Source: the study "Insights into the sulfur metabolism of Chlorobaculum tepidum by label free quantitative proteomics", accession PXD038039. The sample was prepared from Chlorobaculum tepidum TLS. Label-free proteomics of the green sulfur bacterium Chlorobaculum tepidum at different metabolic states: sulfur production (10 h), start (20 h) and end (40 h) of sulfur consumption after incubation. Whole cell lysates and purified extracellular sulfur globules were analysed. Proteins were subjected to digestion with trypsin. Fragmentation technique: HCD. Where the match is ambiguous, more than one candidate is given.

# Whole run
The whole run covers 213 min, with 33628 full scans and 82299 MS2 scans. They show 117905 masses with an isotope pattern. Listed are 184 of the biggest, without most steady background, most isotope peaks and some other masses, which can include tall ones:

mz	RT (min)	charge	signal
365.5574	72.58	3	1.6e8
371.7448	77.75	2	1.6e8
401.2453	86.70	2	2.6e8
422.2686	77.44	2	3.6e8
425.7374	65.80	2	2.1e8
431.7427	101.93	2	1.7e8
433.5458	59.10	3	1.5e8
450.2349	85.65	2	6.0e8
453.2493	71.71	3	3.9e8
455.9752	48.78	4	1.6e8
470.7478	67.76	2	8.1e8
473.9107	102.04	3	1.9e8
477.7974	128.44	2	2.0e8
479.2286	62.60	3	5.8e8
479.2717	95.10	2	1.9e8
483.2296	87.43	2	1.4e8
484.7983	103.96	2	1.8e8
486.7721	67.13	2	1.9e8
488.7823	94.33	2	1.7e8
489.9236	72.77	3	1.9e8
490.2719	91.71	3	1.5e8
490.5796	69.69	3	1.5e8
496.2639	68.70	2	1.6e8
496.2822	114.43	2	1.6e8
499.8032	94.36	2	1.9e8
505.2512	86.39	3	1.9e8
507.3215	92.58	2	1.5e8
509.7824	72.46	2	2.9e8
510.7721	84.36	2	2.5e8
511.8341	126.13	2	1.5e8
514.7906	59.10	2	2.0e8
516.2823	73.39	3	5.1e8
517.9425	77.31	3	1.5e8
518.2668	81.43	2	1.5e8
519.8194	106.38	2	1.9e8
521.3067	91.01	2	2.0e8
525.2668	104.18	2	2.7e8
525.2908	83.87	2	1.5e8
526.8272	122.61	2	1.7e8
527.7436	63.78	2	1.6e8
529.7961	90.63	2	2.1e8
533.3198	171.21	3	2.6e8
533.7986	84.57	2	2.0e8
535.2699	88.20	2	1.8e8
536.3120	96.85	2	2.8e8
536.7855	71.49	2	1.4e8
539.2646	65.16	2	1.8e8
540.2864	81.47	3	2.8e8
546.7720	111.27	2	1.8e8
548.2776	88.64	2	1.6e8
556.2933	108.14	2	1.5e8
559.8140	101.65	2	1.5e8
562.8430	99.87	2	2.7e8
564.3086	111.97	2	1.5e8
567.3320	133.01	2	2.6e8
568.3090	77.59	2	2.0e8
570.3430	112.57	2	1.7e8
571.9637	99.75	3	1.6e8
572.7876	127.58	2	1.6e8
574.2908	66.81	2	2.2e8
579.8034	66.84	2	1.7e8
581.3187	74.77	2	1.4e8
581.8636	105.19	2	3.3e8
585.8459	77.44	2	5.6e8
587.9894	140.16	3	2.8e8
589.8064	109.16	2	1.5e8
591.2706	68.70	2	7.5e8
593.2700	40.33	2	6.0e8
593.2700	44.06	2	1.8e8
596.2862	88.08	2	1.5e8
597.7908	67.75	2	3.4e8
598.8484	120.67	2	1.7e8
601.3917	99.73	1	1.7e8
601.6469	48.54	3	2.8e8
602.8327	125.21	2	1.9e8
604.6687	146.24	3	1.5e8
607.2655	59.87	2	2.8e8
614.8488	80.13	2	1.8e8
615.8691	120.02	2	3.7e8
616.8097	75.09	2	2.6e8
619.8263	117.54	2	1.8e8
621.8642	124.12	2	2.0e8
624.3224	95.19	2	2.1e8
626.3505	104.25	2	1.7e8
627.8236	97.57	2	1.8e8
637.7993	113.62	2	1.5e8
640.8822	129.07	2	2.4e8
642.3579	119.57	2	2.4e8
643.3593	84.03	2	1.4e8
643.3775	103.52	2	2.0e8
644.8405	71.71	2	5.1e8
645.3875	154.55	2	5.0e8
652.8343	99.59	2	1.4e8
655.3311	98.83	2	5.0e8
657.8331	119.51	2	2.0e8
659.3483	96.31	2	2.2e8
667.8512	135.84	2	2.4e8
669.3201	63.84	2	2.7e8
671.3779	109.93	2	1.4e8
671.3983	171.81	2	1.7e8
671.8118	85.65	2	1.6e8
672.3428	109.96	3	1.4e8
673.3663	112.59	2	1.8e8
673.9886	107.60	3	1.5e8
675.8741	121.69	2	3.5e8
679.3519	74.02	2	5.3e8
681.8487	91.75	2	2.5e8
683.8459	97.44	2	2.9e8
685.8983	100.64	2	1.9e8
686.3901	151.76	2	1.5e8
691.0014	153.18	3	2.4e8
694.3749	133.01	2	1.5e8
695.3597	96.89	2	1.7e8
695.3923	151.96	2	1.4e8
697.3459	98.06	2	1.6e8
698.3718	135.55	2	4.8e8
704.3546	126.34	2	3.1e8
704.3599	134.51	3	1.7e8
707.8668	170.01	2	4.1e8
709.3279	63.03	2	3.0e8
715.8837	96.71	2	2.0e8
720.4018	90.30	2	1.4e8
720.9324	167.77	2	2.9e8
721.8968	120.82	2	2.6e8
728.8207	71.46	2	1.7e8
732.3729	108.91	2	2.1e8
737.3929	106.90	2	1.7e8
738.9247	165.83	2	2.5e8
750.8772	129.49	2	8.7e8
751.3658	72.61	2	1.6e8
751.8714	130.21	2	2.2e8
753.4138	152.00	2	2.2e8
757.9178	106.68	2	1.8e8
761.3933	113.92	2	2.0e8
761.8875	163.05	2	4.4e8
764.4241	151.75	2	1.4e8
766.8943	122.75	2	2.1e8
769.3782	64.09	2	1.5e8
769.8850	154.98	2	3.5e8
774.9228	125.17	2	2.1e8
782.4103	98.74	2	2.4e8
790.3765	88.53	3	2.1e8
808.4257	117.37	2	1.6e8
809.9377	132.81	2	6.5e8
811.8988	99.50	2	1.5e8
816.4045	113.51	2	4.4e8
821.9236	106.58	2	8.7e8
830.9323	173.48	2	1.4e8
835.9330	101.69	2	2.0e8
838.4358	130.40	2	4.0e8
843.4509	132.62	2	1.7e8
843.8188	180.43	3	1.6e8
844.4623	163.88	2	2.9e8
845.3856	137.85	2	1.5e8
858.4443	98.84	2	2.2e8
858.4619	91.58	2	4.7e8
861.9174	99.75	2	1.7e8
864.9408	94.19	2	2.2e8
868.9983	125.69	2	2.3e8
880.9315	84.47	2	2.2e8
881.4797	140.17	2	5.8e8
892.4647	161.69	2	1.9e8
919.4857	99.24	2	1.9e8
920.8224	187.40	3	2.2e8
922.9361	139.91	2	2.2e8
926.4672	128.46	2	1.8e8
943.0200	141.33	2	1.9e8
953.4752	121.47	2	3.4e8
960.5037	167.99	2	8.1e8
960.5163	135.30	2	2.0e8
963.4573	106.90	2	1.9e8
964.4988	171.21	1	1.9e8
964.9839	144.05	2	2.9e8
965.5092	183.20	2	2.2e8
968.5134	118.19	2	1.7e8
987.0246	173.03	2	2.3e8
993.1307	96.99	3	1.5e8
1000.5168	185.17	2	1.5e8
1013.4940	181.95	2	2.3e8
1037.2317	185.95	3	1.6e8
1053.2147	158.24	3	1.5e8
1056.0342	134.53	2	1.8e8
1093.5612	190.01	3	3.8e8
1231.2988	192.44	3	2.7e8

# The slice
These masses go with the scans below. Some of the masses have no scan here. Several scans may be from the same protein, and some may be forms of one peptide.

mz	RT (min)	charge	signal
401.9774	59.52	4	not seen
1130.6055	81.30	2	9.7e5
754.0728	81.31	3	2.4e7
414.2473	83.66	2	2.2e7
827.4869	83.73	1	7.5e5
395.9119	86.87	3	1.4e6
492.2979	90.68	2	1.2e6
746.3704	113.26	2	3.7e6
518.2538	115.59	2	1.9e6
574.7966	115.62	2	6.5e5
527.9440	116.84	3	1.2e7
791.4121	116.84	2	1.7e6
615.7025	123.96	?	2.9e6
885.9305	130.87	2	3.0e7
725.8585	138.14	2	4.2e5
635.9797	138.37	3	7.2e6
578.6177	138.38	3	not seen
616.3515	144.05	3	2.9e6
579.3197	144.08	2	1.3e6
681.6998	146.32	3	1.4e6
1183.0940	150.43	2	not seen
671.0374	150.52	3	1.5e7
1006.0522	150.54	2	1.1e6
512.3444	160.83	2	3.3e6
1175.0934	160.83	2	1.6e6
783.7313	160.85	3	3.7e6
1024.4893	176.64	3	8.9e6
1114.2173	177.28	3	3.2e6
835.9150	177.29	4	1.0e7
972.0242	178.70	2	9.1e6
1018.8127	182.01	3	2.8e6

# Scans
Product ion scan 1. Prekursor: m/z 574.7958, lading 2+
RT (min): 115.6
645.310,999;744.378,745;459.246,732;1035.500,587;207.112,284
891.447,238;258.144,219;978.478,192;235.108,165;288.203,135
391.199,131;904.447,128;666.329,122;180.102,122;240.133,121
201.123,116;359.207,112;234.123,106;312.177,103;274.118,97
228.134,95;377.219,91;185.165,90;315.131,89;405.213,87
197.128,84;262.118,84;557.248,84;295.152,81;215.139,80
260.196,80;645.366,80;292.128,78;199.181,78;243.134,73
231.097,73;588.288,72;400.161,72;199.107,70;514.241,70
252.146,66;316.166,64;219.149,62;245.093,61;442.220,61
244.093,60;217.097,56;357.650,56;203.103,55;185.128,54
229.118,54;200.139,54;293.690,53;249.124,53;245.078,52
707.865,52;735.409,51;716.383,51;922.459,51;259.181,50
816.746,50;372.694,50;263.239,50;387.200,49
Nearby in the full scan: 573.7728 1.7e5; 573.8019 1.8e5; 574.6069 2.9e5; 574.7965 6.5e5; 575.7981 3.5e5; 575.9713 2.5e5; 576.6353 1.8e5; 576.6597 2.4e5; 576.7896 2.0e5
Best match: IGSFVADFHR
Assignment confidence: 0.99
Protein: Fructose-1,6-bisphosphatase class 1 (fbp, Q8KFG8)
Peak labels:
y2	312.177
y3	459.246
y5	645.310
y6	744.378
y6^2+	372.694
y7	891.447
y8	978.478
y9	1035.500
b3	258.144
b4	405.213
y2-NH3	295.152
y3-NH3	442.220
y4-NH3	557.248
b3-H2O	240.133
b4-H2O	387.200
a4	377.219
SF-CO internal	207.112
SF-H2O internal	217.097
SF internal	235.108
GSF-H2O internal	274.118
GSF internal	292.128
GSFV internal	391.199
DFH internal	400.161

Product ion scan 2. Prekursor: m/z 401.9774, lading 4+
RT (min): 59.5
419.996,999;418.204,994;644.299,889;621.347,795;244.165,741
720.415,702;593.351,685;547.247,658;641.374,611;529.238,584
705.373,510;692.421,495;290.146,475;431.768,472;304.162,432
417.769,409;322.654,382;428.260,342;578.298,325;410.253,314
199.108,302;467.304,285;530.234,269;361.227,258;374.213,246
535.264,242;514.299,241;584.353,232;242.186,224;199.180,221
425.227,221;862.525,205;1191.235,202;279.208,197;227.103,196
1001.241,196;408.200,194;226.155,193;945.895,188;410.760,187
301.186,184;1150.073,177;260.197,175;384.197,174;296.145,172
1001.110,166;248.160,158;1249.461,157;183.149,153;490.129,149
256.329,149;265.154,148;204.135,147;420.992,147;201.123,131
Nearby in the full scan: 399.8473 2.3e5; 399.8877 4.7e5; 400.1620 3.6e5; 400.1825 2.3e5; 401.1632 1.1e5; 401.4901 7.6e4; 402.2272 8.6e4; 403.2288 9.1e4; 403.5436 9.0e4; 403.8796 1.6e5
Best match: LKGPNRPVVPEQDR
Assignment confidence: 0.90
Protein: D-glycero-beta-D-manno-heptose 1-phosphate adenylyltransferase (CT0209, Q8KFW1)
Peak labels:
y2	290.146
y3	418.204
y4	547.247
y5	644.299
y5^2+	322.654
b2	242.186
b8	862.525
b8^2+	431.768
y4-H2O	529.238
GPNR internal	425.227

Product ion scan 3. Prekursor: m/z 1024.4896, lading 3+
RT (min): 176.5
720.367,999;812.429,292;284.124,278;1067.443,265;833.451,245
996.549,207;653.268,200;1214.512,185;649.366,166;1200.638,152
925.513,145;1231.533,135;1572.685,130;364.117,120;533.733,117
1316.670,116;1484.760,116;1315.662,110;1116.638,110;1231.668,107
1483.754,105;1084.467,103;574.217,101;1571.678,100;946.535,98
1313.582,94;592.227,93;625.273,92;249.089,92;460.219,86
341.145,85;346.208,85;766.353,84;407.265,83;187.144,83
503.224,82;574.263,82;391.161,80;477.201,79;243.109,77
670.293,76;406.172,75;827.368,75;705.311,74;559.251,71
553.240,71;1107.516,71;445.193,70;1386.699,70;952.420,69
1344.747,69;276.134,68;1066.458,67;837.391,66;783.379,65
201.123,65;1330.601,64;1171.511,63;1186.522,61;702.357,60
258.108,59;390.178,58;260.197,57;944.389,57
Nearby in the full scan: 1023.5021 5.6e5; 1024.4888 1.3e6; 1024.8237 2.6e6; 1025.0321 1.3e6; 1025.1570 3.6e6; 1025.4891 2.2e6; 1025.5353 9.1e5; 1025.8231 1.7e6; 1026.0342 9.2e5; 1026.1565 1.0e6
Best match: QEFGAHLADDFVSGNPADGFAIYNQFLK
Assignment confidence: 0.99
Protein: Carboxyl-terminal protease (prc, Q8KDJ6)
Peak labels:
y2	260.197
y3	407.265
y5	649.366
y6	812.429
y7	925.513
y8	996.549
y10	1200.638
y11	1315.662
y12	1386.699
y13	1483.754
b2	258.108
b6	670.293
b7	783.379
b10	1084.467
b11	1231.533
b12	1330.601
b6-NH3	653.268
b7-NH3	766.353
b8-NH3	837.391
b9-NH3	952.420
b10-H2O	1066.458
b10-NH3	1067.443
b10-H2O^2+	533.733
b11-NH3	1214.512
b12-NH3	1313.582
b15-NH3	1571.678
NQ internal	243.109
QF internal	276.134
PAD internal	284.124
PADG internal	341.145
NQF internal	390.178
ADGF internal	391.161
YNQ internal	406.172
DDFV internal	477.201
YNQF internal	553.240
PADGFA internal	559.251
y11 M+1	1316.670
y13 M+1	1484.760
b15-NH3 M+1	1572.685
Probable second peptide in the scan: DIDTM[+15.9949]ILDGLIIPGGYGAAK, 2+, precursor 1025.03. Ions: y4 346.208, b4 445.193, b5 592.227, b6 705.311, y8 720.367, y9 833.451, y10 946.535, y12 1116.638, y13 1231.668, y14 1344.747

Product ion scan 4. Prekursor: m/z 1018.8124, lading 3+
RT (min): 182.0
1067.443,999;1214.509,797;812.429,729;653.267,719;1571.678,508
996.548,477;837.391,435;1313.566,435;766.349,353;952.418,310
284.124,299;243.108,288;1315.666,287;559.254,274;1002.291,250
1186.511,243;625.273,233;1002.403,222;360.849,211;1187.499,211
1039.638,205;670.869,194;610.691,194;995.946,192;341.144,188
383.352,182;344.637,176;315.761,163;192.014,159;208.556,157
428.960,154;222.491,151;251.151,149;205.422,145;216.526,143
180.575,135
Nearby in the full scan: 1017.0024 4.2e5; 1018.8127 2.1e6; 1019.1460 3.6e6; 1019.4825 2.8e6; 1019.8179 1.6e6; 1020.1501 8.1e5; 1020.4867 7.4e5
Against scan 3, this peptide measures about 17.03 Da lighter. The peaks in common include scan 3's y6, y8 and y11. Shifted by that mass: scan 3's b6 to 653.267, b7 to 766.349, b10 to 1067.443, b11 to 1214.509, b12 to 1313.566.
Best match: [-17.0265]-QEFGAHLADDFVSGNPADGFAIYNQFLK
Assignment confidence: 0.90
Protein: Carboxyl-terminal protease (prc, Q8KDJ6)
Peak labels:
y6	812.429
y8	996.548
y11	1315.666
b6	653.267
b7	766.349
b8	837.391
b9	952.418
b10	1067.443
b11	1214.509
b12	1313.566
b15	1571.678
a6	625.273
a11	1186.511
NQ internal	243.108
HL internal	251.151
PAD internal	284.124
PADG internal	341.144
PADGFA internal	559.254

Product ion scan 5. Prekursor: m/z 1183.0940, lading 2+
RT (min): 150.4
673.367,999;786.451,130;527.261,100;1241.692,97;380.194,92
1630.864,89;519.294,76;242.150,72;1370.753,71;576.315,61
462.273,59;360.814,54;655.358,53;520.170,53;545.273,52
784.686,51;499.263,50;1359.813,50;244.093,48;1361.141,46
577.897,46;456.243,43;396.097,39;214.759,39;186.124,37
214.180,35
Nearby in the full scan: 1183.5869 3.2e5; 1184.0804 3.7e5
Best match: LQM[+15.9949]ENEYTVVNEIIPGGPAFK
Assignment confidence: 0.90
Protein: Carboxyl-terminal protease (prc, Q8KDJ6)
Peak labels:
y4	462.273
y5	519.294
y6	576.315
y7	673.367
y8	786.451
y12	1241.692
b2	242.150
EN internal	244.093
PGGPA internal	380.194
VNEI internal	456.243
M[+15.9949]ENE internal	520.170
PGGPAF internal	527.261

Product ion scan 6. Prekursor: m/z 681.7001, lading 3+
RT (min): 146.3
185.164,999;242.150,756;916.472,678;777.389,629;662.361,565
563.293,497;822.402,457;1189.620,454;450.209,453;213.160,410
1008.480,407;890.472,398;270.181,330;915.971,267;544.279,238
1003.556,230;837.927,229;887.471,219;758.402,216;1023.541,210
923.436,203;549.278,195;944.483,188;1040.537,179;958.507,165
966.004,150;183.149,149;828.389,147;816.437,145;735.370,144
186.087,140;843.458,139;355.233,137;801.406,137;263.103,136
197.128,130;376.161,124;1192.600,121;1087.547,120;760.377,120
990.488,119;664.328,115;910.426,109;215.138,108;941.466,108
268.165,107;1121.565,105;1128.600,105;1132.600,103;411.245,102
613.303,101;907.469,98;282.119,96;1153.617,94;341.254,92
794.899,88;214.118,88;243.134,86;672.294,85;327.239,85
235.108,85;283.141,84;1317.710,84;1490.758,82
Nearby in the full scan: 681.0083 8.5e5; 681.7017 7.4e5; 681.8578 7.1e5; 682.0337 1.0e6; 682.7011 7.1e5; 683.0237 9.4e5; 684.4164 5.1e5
Best match: IVGVGQGDKGEIIDVIGW[+31.9898]R
Assignment confidence: 0.85
Lower-ranked matches: none of these, 0.15
Protein: Carboxyl-terminal protease (prc, Q8KDJ6)
Peak labels:
y3	450.209
y4	563.293
y5	662.361
y6	777.389
y7	890.472
y8	1003.556
y9	1132.600
y10	1189.620
y11	1317.710
y15^2+	837.927
y17^2+	915.971
b2	213.160
b3	270.181
b11	1040.537
b12	1153.617
y2-NH3	376.161
a2	185.164
GQ internal	186.087
GVG internal	214.118
EI-CO internal	215.138
EI internal	243.134

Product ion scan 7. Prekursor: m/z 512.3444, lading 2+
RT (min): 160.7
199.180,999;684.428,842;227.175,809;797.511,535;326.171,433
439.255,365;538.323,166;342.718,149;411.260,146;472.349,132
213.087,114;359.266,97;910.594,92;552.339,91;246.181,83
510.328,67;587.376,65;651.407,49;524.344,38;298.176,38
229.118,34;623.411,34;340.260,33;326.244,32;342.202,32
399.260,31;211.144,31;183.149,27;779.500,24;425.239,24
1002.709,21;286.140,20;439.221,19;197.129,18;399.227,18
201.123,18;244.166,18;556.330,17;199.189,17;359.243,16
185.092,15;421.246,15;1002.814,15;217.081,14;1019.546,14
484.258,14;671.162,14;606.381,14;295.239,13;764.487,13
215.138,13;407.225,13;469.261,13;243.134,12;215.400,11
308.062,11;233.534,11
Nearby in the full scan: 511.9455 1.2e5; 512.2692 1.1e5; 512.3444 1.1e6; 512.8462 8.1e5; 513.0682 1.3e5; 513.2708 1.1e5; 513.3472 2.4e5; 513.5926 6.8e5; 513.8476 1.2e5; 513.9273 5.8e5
Best match: LLLPDILVK
Assignment confidence: 0.99
Protein: D-glycero-beta-D-manno-heptose 1-phosphate adenylyltransferase (CT0209, Q8KFW1)
Peak labels:
y2	246.181
y3	359.266
y4	472.349
y5	587.376
y6	684.428
y6^2+	342.718
y7	797.511
y7^2+	399.260
y8	910.594
b2	227.175
b3	340.260
b5	552.339
y7-H2O	779.500
a2	199.180
a5	524.344
LP-CO internal	183.149
PD-CO internal	185.092
DI-CO internal	201.123
LP internal	211.144
PD internal	213.087
DI internal	229.118
LPD internal	326.171
ILV internal	326.244
DIL internal	342.202
LLPD internal	439.255
PDILV internal	538.323

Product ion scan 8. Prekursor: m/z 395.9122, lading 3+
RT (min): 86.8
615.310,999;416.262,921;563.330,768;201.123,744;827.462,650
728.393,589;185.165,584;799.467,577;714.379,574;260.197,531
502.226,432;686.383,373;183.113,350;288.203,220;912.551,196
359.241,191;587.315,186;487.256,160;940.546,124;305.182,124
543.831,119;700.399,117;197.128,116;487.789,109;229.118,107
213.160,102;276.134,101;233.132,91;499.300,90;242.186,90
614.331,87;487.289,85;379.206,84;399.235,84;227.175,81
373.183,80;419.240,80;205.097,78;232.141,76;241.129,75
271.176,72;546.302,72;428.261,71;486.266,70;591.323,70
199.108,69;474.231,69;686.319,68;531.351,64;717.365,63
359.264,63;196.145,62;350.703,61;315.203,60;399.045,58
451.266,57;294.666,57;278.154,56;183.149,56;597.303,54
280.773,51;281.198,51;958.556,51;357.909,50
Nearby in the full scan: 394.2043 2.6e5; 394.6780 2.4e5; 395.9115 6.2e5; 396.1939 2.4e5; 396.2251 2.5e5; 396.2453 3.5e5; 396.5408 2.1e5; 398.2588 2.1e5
Best match: VLTRDEIVLK
Assignment confidence: 0.95
Protein: D-glycero-beta-D-manno-heptose 1-phosphate adenylyltransferase (CT0209, Q8KFW1)
Peak labels:
y2	260.197
y3	359.264
y8^2+	487.289
y9^2+	543.831
b2	213.160
b6	714.379
b7	827.462
y2-H2O	242.186
a2	185.165
a6	686.383
a7	799.467
TRD internal	373.183
LTRD internal	486.266
TRDE internal	502.226

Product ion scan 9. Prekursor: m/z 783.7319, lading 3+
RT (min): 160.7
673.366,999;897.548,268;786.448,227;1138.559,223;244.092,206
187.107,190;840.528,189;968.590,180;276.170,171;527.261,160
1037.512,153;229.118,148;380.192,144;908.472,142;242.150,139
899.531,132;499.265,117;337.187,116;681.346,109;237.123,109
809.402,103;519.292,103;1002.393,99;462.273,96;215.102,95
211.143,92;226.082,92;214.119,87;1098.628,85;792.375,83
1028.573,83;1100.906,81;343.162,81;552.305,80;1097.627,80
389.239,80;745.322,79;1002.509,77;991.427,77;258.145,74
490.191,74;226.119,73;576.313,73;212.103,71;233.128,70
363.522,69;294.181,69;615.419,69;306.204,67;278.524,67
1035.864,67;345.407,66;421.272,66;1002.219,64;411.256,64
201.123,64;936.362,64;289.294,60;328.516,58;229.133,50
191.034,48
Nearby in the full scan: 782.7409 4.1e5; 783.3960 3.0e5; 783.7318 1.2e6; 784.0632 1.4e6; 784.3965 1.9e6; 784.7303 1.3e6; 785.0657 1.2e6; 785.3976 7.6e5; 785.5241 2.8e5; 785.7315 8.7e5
Against scan 5, the neutral mass is about 16.00 Da lighter. The peaks in common include that scan's b2, y4, y5, y6, y7 and y8.
Best match: LQMENEYTVVNEIIPGGPAFK
Assignment confidence: 0.99
Protein: Carboxyl-terminal protease (prc, Q8KDJ6)
Peak labels:
y2	294.181
y4	462.273
y5	519.292
y6	576.313
y7	673.366
y7^2+	337.187
y8	786.448
y9	899.531
y10	1028.573
b2	242.150
b6	745.322
PGG internal	212.103
GPA internal	226.119
VNE internal	343.162
PGGPA internal	380.192
PGGPAF internal	527.261
Probable second peptide in the scan: FKTPIFSGATYTEVQEYLEK, 3+, precursor 784.39. Ions: b2 276.170, y3 389.239, y4 552.305, y5 681.346, y6 809.402, y7 908.472, y8 1037.512, y9 1138.559

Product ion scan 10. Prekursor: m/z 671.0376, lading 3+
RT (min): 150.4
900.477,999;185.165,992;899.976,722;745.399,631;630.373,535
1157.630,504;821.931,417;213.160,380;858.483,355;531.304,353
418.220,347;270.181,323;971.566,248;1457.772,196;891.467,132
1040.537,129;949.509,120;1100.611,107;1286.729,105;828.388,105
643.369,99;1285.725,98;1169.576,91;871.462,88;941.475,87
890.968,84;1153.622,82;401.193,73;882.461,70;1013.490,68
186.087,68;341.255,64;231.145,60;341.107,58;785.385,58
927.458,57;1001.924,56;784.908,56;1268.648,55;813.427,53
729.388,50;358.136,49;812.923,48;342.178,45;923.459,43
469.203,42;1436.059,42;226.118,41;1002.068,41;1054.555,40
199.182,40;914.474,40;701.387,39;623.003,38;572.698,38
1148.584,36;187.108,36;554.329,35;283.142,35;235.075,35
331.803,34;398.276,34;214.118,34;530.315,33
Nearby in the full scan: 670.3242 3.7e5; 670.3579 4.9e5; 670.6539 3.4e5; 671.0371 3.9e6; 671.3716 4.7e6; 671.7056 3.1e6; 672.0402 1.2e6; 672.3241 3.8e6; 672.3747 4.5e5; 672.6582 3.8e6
Relative to scan 6, this peptide measures about 31.99 Da lighter. The peaks in common include scan 6's b2, b3, b11 and b12. Shifted by that mass: scan 6's y3 to 418.220, y4 to 531.304, y5 to 630.373, y6 to 745.399, y7 to 858.483.
Best match: IVGVGQGDKGEIIDVIGWR
Assignment confidence: 0.99
Protein: Carboxyl-terminal protease (prc, Q8KDJ6)
Peak labels:
y3	418.220
y4	531.304
y5	630.373
y6	745.399
y7	858.483
y8	971.566
y9	1100.611
y10	1157.630
y11	1285.725
y11^2+	643.369
y13	1457.772
y13^2+	729.388
y15^2+	821.931
y16^2+	871.462
y17^2+	899.976
y18^2+	949.509
b2	213.160
b3	270.181
b6	554.329
b11	1040.537
b12	1153.622
y3-NH3	401.193
y14-NH3^2+	784.908
y15-H2O^2+	812.923
y17-H2O^2+	890.968
y17-NH3^2+	891.467
a2	185.165
GQ internal	186.087
GVG internal	214.118
GVGQ internal	342.178
GQGD internal	358.136
y15-H2O^2+ M+1	813.427
y17^2+ M+1	900.477
y11 M+1	1286.729

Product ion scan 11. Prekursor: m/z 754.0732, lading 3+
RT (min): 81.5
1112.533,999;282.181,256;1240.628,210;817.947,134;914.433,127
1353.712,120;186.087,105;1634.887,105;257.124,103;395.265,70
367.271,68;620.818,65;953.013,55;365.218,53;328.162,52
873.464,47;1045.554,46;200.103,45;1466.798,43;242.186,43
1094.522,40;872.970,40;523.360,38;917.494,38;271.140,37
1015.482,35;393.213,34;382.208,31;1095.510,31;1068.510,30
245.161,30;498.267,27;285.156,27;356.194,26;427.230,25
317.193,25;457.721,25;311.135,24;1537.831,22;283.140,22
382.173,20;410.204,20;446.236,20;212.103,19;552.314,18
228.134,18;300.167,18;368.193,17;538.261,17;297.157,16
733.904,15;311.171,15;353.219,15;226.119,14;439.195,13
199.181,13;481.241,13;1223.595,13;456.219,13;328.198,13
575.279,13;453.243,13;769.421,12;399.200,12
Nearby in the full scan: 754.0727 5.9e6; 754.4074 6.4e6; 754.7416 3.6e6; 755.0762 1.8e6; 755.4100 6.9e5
Best match: AVGQAAQPALLKPTPNQEEAAR
Assignment confidence: 0.99
Protein: Carboxyl-terminal protease (prc, Q8KDJ6)
Peak labels:
y3	317.193
y4	446.236
y5	575.279
y8	914.433
y8^2+	457.721
y9	1015.482
y10	1112.533
y11	1240.628
y11^2+	620.818
y12	1353.712
y13	1466.798
y13^2+	733.904
y14	1537.831
y14^2+	769.421
y15	1634.887
y15^2+	817.947
y17^2+	917.494
y18^2+	953.013
y20^2+	1045.554
b3	228.134
b4	356.194
b5	427.230
b6	498.267
y3-NH3	300.167
y10-H2O	1094.522
y10-NH3	1095.510
y11-NH3	1223.595
y16-H2O^2+	872.970
y16-NH3^2+	873.464
b5-NH3	410.204
b6-NH3	481.241
a4	328.198
GQ internal	186.087
QA internal	200.103
PN internal	212.103
QP internal	226.119
LK internal	242.186
GQA internal	257.124
QAA internal	271.140
PAL internal	282.181
VGQ internal	285.156
AQP internal	297.157
GQAA internal	328.162
AAQP internal	368.193
PALL internal	395.265
QAAQ internal	399.200
PALLK internal	523.360
PTPNQ internal	538.261

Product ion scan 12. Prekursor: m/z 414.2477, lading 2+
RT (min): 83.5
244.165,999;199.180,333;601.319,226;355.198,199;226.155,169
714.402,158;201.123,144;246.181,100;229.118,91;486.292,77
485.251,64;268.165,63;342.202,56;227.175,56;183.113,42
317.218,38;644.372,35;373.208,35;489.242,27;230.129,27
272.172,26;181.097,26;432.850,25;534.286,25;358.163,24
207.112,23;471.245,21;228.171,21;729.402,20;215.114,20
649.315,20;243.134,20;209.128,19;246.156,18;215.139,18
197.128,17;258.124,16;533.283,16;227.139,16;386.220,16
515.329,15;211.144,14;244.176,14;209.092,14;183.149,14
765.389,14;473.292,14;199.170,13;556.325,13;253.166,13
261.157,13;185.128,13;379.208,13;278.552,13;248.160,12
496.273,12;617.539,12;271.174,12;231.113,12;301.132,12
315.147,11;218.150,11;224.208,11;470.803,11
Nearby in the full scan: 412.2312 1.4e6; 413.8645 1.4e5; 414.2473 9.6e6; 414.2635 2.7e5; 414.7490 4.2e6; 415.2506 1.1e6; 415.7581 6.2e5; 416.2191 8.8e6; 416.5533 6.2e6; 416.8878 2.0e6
Best match: ILDIEPK
Assignment confidence: 0.99
Protein: Fructose-1,6-bisphosphatase class 1 (fbp, Q8KFG8)
Peak labels:
y2	244.165
y3	373.208
y4	486.292
y5	601.319
y6	714.402
b2	227.175
b3	342.202
y2-H2O	226.155
y2-NH3	227.139
y3-H2O	355.198
a2	199.180
LD-CO internal	201.123
IE-CO internal	215.139
LD internal	229.118
IE internal	243.134
DIE internal	358.163
LDIE internal	471.245

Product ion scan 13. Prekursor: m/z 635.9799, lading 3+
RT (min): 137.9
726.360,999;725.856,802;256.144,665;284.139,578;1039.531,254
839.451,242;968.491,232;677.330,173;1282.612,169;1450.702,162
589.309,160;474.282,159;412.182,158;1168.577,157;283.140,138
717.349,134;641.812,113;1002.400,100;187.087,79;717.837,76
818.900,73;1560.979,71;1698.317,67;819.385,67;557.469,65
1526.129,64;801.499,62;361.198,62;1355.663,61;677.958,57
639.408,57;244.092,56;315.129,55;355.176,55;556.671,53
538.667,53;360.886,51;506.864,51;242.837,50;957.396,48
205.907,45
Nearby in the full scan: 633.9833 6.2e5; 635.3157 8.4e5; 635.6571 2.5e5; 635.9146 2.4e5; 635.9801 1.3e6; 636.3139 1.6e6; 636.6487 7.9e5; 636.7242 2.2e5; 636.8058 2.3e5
Best match: TAPWPANEAELHDLWR
Assignment confidence: 0.99
Protein: Carboxyl-terminal protease (prc, Q8KDJ6)
Peak labels:
y2	361.198
y3	474.282
y4	589.309
y5	726.360
y6	839.451
y7	968.491
y8	1039.531
y9	1168.577
y10	1282.612
y10^2+	641.812
y11^2+	677.330
y12	1450.702
y12^2+	725.856
y13^2+	818.900
y5-NH3^2+	355.176
y12-NH3^2+	717.349
NE internal	244.092
PW-CO internal	256.144
PAN internal	283.140
PW internal	284.139
ANE internal	315.129
PANE internal	412.182

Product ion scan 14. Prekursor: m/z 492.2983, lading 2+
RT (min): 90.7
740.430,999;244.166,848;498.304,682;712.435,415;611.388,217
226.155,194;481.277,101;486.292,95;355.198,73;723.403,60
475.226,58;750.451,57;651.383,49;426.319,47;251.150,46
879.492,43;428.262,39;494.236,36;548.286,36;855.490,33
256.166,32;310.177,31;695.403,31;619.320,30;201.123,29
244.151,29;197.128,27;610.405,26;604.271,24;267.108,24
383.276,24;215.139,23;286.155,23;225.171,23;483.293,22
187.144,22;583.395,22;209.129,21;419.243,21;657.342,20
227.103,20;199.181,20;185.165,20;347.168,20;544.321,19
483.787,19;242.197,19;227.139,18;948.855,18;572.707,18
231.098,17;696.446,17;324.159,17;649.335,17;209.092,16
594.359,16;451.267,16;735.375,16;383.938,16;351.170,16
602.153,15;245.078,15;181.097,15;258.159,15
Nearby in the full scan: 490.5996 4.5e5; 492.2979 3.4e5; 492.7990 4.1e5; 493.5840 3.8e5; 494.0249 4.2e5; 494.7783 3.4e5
Against scan 12, this peptide measures about 156.10 Da heavier. Recurring here: scan 12's y2 and y4. Shifted by that mass: scan 12's b2 to 383.276 (b3 here), b3 to 498.304 (b4 here).
Best match: RILDIEPK
Assignment confidence: 0.99
Protein: Fructose-1,6-bisphosphatase class 1 (fbp, Q8KFG8)
Peak labels:
y2	244.166
y4	486.292
b3	383.276
b4	498.304
b5	611.388
b6	740.430
b7^2+	419.243
y2-H2O	226.155
y2-NH3	227.139
y3-H2O	355.198
b4-NH3	481.277
b5-NH3	594.359
b6-NH3	723.403
a2	242.197
a5	583.395
a6	712.435
prec-H2O^2+	483.293
prec-NH3^2+	483.787
EP-H2O internal	209.092
EP internal	227.103
Probable second peptide in the scan: LSEQHEVSLIYR, 3+, precursor 491.93. Ions: b2 201.123, y3 451.267, y5 651.383, y6 750.451, y7 879.492

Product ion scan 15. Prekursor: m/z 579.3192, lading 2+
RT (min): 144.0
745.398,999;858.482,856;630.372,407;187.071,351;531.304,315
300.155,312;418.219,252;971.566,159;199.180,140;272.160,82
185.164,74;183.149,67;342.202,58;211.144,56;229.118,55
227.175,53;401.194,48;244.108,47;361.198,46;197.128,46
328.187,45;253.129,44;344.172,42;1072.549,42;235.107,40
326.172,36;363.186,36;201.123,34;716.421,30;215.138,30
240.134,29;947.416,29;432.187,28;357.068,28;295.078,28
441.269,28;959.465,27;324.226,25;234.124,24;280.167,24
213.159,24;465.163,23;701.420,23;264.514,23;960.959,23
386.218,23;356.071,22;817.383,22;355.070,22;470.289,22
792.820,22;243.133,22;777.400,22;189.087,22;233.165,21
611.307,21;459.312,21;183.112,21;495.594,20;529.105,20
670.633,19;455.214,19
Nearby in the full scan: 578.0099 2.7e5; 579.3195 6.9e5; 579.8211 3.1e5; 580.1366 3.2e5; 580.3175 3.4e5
Relative to scan 10, the neutral mass is about 853.47 Da lighter. Shared peaks include scan 10's y3, y4, y5, y6, y7 and y8. Shifted by that mass: that scan's b11 to 187.071 (b2 here), b12 to 300.155 (b3 here).
Best match: GEIIDVIGWR
Assignment confidence: 0.99
Protein: Carboxyl-terminal protease (prc, Q8KDJ6)
Peak labels:
y2	361.198
y3	418.219
y4	531.304
y5	630.372
y6	745.398
y7	858.482
y8	971.566
b2	187.071
b3	300.155
y2-NH3	344.172
y3-NH3	401.194
a3	272.160
VI-CO internal	185.164
II-CO internal	199.180
ID-CO internal	201.123
VI internal	213.159
EI-CO internal	215.138
II internal	227.175
ID internal	229.118
EI internal	243.133
GW internal	244.108
IDV internal	328.187
IID internal	342.202
IIDV internal	441.269

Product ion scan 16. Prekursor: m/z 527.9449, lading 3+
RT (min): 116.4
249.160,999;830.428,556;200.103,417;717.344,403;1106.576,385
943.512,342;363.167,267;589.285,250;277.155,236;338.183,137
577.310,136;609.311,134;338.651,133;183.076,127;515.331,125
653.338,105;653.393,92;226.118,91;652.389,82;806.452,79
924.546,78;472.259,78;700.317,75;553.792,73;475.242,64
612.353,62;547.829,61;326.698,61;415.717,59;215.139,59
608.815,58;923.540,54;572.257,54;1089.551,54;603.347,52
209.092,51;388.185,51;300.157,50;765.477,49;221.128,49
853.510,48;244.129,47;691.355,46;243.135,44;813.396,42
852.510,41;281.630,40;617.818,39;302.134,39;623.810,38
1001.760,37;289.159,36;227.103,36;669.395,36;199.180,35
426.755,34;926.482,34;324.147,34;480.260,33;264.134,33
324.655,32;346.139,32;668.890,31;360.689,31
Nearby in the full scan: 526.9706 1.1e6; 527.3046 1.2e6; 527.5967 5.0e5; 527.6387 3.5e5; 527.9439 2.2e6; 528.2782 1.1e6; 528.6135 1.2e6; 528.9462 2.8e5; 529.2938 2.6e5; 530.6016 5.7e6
Best match: YIAQYLLQNHYR
Assignment confidence: 0.99
Protein: Carboxyl-terminal protease (prc, Q8KDJ6)
Peak labels:
y2	338.183
y3	475.242
y4	589.285
y5	717.344
y6	830.428
y6^2+	415.717
y7	943.512
y7^2+	472.259
y8	1106.576
y8^2+	553.792
y9^2+	617.818
y10^2+	653.338
b2	277.155
y4-NH3	572.257
y5-NH3	700.317
y6-NH3	813.396
y7-NH3	926.482
y9-NH3^2+	609.311
a2	249.160
AQ internal	200.103
AQY internal	363.167
Probable second peptide in the scan: DKLEGIASLHGGIIR, 3+, precursor 526.97. Ions: b2 244.129, y5 515.331, y6 652.389, y7 765.477, y8 852.510, y9 923.540

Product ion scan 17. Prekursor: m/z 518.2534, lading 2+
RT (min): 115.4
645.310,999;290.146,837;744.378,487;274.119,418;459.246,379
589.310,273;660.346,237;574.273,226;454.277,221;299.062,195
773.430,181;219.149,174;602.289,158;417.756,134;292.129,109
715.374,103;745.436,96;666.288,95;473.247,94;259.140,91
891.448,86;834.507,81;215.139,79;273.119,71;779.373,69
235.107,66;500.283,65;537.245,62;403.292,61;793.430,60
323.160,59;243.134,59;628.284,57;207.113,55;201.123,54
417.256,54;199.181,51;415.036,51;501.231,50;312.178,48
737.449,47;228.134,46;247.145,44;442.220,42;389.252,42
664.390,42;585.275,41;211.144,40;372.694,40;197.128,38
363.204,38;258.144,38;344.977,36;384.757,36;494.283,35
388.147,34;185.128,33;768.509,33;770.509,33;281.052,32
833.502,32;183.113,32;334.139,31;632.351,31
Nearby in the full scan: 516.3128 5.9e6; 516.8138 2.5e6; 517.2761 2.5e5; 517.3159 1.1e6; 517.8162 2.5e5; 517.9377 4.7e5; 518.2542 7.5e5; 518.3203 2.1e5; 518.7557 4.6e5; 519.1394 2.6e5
Relative to scan 1, the neutral mass is about 113.08 Da lighter. The two peak together, so the shorter may have broken off the longer in the ion source. Shared peaks include scan 1's y2, y3, y5, y6, y6^2+ and y7. Shifted by that mass: scan 1's b4 to 292.129 (b3 here).
Best match: GSFVADFHR
Assignment confidence: 0.99
Protein: Fructose-1,6-bisphosphatase class 1 (fbp, Q8KFG8)
Peak labels:
y2	312.178
y3	459.246
y4	574.273
y5	645.310
y5^2+	323.160
y6	744.378
y6^2+	372.694
y7	891.448
b3	292.129
y3-NH3	442.220
y5-NH3	628.284
b3-H2O	274.119
ADF internal	334.139

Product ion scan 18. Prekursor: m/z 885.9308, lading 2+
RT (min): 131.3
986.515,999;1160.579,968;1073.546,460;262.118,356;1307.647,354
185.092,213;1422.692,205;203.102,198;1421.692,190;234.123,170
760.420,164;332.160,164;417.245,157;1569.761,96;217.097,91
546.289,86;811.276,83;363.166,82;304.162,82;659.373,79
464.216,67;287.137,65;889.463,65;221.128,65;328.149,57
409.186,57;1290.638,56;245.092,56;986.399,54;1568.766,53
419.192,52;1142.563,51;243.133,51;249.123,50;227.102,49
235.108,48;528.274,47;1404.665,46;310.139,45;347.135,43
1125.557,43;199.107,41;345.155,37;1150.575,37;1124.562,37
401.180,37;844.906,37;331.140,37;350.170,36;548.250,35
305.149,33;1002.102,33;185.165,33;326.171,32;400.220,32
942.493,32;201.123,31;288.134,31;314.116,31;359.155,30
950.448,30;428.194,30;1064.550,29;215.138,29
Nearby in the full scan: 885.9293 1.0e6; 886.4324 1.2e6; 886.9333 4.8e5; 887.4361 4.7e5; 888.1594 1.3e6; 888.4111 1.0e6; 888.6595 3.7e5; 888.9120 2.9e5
Best match: TTFNFSSPETLELER
Assignment confidence: 0.99
Protein: Carboxyl-terminal protease (prc, Q8KDJ6)
Peak labels:
y2	304.162
y3	417.245
y4	546.289
y5	659.373
y6	760.420
y7	889.463
y8	986.515
y9	1073.546
y10	1160.579
y11	1307.647
y12	1421.692
y13	1568.766
b2	203.102
b3	350.170
b4	464.216
y2-NH3	287.137
y3-NH3	400.220
y4-H2O	528.274
y10-H2O	1142.563
y12-NH3	1404.665
b2-H2O	185.092
b3-H2O	332.160
PE-CO internal	199.107
TL internal	215.138
FS-H2O internal	217.097
TF-CO internal	221.128
PE internal	227.102
FN-CO internal	234.123
FS internal	235.108
LE internal	243.133
TF internal	249.123
FN internal	262.118
PET-H2O internal	310.139
PET internal	328.149
TFN-H2O internal	345.155
TFN internal	363.166
FNF internal	409.186
FSSP internal	419.192
y12 M+1	1422.692
y13 M+1	1569.761

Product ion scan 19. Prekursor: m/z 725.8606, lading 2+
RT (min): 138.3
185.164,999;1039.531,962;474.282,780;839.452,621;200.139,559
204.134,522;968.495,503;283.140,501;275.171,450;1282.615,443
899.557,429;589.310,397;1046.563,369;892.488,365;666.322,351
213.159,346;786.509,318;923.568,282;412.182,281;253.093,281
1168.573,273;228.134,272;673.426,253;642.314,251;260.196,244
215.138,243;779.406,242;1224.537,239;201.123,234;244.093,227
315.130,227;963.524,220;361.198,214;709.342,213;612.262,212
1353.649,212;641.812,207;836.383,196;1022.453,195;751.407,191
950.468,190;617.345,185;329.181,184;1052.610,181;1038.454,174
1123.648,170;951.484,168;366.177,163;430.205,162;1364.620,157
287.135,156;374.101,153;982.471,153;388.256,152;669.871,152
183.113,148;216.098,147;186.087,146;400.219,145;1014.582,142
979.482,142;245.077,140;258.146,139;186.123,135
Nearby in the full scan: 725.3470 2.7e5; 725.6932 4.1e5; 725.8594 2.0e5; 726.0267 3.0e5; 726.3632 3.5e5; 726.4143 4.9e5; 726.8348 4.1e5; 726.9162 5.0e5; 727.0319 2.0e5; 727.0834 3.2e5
Against scan 13, this peptide measures about 455.21 Da lighter. Recurring here: that scan's y3, y4, y6, y7, y8, y9, y10 and y10^2+.
Best match: PANEAELHDLWR
Assignment confidence: 0.99
Protein: Carboxyl-terminal protease (prc, Q8KDJ6)
Peak labels:
y2	361.198
y3	474.282
y4	589.310
y6	839.452
y7	968.495
y8	1039.531
y9	1168.573
y10	1282.615
y10^2+	641.812
y11	1353.649
b3	283.140
b4	412.182
b6	612.262
y5-NH3	709.342
ANE internal	315.130
LHD internal	366.177
y10^2+ M+1	642.314

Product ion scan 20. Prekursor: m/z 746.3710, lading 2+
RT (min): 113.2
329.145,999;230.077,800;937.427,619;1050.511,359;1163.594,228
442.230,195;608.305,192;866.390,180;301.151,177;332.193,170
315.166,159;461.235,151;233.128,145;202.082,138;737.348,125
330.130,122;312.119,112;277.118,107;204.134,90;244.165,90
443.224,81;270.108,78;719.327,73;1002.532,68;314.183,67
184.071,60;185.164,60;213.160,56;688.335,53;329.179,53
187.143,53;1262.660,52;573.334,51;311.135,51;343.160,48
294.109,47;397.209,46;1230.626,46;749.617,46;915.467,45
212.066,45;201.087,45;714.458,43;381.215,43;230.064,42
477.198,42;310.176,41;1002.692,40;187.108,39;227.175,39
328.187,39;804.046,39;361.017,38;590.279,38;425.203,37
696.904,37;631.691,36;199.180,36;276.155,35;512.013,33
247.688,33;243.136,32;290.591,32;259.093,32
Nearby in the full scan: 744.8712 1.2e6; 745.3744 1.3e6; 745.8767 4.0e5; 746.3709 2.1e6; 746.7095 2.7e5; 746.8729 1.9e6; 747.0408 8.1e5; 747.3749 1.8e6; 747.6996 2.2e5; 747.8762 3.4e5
Best match: NDVLIAEEFEQGK
Assignment confidence: 0.99
Protein: Fructose-1,6-bisphosphatase class 1 (fbp, Q8KFG8)
Peak labels:
y2	204.134
y3	332.193
y4	461.235
y5	608.305
y6	737.348
y7	866.390
y8	937.427
y9	1050.511
y10	1163.594
y11	1262.660
b2	230.077
b3	329.145
b4	442.230
y2-NH3	187.108
y3-H2O	314.183
y3-NH3	315.166
y4-H2O	443.224
b2-H2O	212.066
b3-H2O	311.135
b3-NH3	312.119
b4-NH3	425.203
a2	202.082
a3	301.151
VL-CO internal	185.164
LI-CO internal	199.180
AE internal	201.087
VL internal	213.160
LI internal	227.175
EE internal	259.093
EF internal	277.118
DVL internal	328.187
AEE internal	330.130
AEEF internal	477.198

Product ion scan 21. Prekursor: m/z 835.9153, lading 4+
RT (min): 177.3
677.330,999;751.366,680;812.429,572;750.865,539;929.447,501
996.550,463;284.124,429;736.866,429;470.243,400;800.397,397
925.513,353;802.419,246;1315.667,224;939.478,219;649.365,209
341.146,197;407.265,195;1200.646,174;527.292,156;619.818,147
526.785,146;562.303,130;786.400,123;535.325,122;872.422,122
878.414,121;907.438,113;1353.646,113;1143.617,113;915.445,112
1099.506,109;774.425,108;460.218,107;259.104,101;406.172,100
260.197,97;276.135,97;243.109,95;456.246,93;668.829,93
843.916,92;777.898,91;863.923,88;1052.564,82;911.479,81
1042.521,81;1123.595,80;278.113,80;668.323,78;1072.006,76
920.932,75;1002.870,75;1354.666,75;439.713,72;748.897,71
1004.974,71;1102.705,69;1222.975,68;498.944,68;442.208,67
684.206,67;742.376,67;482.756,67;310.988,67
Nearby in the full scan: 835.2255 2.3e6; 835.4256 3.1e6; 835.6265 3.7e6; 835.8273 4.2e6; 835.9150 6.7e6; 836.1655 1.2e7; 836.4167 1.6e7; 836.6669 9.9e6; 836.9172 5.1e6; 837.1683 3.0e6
Relative to scan 3, the neutral mass is about 269.19 Da heavier. The peaks in common include that scan's y2, y3, y5, y6, y7, y8, y10 and y11. Shifted by that mass: scan 3's b2 to 527.292 (b4 here), b6 to 939.478 (b8 here), b7 to 1052.564 (b9 here), b10 to 1353.646 (b12 here).
Best match: LRQEFGAHLADDFVSGNPADGFAIYNQFLK
Assignment confidence: 0.99
Protein: Carboxyl-terminal protease (prc, Q8KDJ6)
Peak labels:
y2	260.197
y3	407.265
y4	535.325
y5	649.365
y6	812.429
y7	925.513
y8	996.550
y9	1143.617
y10	1200.646
y11	1315.667
y13^2+	742.376
b4	527.292
b7	802.419
b8	939.478
b8^2+	470.243
b9	1052.564
b9^2+	526.785
b10	1123.595
b10^2+	562.303
b11^2+	619.818
b12	1353.646
b12^2+	677.330
b13^2+	750.865
b14^2+	800.397
b15^2+	843.916
b16^2+	872.422
b17^2+	929.447
b21^2+	1099.506
b12-H2O^2+	668.323
b17-NH3^2+	920.932
b19-NH3^2+	1004.974
a7	774.425
a8	911.479
NQ internal	243.109
SGN internal	259.104
QF internal	276.135
YN internal	278.113
PAD internal	284.124
PADG internal	341.146
YNQ internal	406.172
b12-H2O^2+ M+1	668.829
b13^2+ M+1	751.366

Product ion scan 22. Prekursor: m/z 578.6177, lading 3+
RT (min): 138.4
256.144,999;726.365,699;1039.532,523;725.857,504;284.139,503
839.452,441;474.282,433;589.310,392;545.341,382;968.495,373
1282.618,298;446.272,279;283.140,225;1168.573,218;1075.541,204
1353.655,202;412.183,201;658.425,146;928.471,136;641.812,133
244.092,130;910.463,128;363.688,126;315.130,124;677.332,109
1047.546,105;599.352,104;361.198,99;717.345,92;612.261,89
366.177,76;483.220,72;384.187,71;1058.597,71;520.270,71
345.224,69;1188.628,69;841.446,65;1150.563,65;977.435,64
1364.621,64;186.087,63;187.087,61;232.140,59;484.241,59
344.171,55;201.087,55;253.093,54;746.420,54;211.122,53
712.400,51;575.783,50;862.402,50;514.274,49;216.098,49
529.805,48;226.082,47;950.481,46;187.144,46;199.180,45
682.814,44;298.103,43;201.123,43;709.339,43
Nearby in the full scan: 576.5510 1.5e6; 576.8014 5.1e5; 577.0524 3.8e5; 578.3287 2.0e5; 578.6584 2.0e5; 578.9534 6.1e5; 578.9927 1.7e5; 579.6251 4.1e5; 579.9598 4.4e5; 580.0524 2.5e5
Compared with scan 13, the neutral mass is about 172.09 Da lighter. Recurring here: that scan's y6, y7, y8, y9, y10, y10^2+, y11^2+ and y12^2+.
Best match: PWPANEAELHDLWR
Assignment confidence: 0.99
Protein: Carboxyl-terminal protease (prc, Q8KDJ6)
Peak labels:
y2	361.198
y3	474.282
y4	589.310
y5	726.365
y5^2+	363.688
y6	839.452
y7	968.495
y8	1039.532
y8^2+	520.270
y9	1168.573
y10	1282.618
y10^2+	641.812
y11	1353.655
y11^2+	677.332
y12^2+	725.857
y12^3+	484.241
b2	284.139
y2-NH3	344.171
y5-NH3	709.339
y7-H2O	950.481
y9-H2O	1150.563
y9-H2O^2+	575.783
y12-NH3^2+	717.345
a2	256.144
AN internal	186.087
EA internal	201.087
NE-CO internal	216.098
NE-H2O internal	226.082
NE internal	244.092
HD internal	253.093
PAN internal	283.140
ANE internal	315.130
LHD internal	366.177
PANE internal	412.183
PANEA internal	483.220
PANEAE internal	612.261

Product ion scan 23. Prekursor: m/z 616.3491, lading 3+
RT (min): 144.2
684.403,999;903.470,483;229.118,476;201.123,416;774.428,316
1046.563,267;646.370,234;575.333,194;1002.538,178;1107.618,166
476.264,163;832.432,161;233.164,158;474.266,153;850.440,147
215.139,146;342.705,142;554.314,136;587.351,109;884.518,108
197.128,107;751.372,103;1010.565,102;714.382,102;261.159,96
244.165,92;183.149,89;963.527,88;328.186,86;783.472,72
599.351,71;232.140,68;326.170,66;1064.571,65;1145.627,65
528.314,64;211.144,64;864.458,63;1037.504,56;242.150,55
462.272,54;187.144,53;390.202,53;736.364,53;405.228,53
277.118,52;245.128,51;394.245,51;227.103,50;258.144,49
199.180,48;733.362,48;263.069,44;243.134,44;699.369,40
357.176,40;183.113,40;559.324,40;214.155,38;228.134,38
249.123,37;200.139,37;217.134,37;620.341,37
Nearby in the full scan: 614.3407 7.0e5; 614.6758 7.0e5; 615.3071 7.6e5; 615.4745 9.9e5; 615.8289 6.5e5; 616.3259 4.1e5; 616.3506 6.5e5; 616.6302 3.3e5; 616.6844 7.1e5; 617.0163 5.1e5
Best match: AVIEHGGSVLTVPLLEGR
Assignment confidence: 0.90
Protein: D-glycero-beta-D-manno-heptose 1-phosphate adenylyltransferase (CT0209, Q8KFW1)
Peak labels:
y2	232.140
y4	474.266
y5	587.351
y6	684.403
y6^2+	342.705
y7	783.472
y8	884.518
b8	751.372
b9	850.440
b10	963.527
b11	1064.571
b8-H2O	733.362
b9-H2O	832.432
b11-H2O	1046.563
b12-H2O	1145.627
Probable second peptide in the scan: DLVEQAVAMVR, 2+, precursor 615.83. Ions: b2 229.118, b3 328.186, y3 405.228, y4 476.264, y5 575.333, y6 646.370, y7 774.428, y8 903.470, y9 1002.538

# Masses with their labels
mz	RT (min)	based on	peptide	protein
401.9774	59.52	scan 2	LKGPNRPVVPEQDR	D-glycero-beta-D-manno-heptose 1-phosphate adenylyltransferase (Q8KFW1)
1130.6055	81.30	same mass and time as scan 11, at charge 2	AVGQAAQPALLKPTPNQEEAAR	prc
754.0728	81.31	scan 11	AVGQAAQPALLKPTPNQEEAAR	prc
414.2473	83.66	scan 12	ILDIEPK	fbp
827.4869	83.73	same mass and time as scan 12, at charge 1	ILDIEPK	fbp
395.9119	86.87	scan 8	VLTRDEIVLK	D-glycero-beta-D-manno-heptose 1-phosphate adenylyltransferase (Q8KFW1)
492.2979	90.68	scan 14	RILDIEPK	fbp
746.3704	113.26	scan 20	NDVLIAEEFEQGK	fbp
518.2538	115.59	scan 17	GSFVADFHR	fbp
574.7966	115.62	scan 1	IGSFVADFHR	fbp
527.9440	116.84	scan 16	YIAQYLLQNHYR	prc
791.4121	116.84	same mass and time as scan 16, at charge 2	YIAQYLLQNHYR	prc
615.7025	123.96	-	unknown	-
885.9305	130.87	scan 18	TTFNFSSPETLELER	prc
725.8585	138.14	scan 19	PANEAELHDLWR	prc
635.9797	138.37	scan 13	TAPWPANEAELHDLWR	prc
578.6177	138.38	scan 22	PWPANEAELHDLWR	prc
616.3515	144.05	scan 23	AVIEHGGSVLTVPLLEGR	D-glycero-beta-D-manno-heptose 1-phosphate adenylyltransferase (Q8KFW1)
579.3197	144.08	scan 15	GEIIDVIGWR	prc
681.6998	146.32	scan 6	IVGVGQGDKGEIIDVIGW[+31.9898]R	prc
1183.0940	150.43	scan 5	LQM[+15.9949]ENEYTVVNEIIPGGPAFK	prc
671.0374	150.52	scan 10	IVGVGQGDKGEIIDVIGWR	prc
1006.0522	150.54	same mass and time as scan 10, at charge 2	IVGVGQGDKGEIIDVIGWR	prc
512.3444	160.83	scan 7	LLLPDILVK	D-glycero-beta-D-manno-heptose 1-phosphate adenylyltransferase (Q8KFW1)
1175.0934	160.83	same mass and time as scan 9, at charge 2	LQMENEYTVVNEIIPGGPAFK	prc
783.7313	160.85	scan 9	LQMENEYTVVNEIIPGGPAFK	prc
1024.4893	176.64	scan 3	QEFGAHLADDFVSGNPADGFAIYNQFLK	prc
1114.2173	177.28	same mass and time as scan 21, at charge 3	LRQEFGAHLADDFVSGNPADGFAIYNQFLK	prc
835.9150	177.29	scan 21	LRQEFGAHLADDFVSGNPADGFAIYNQFLK	prc
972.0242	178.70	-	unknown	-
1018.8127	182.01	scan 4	[-17.0265]-QEFGAHLADDFVSGNPADGFAIYNQFLK	prc

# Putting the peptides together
- Scans 1, 12, 14, 17 and 20: 5 peptides of Fructose-1,6-bisphosphatase class 1 (fbp, Q8KFG8). These scans cover residues 243-252, 299-306 and 320-332 of its 333 residues.
- Scans 2, 7, 8 and 23: 4 peptides of D-glycero-beta-D-manno-heptose 1-phosphate adenylyltransferase (CT0209, Q8KFW1). These scans cover residues 5-14, 66-79, 106-114 and 128-145 of its 165 residues.
- Scans 3, 4, 5, 6, 9, 10, 11, 13, 15, 16, 18, 19, 21 and 22: 11 peptides of Carboxyl-terminal protease (prc, Q8KDJ6). These scans cover residues 3-36, 71-100, 116-130, 133-148, 233-253 and 263-281 of its 675 residues.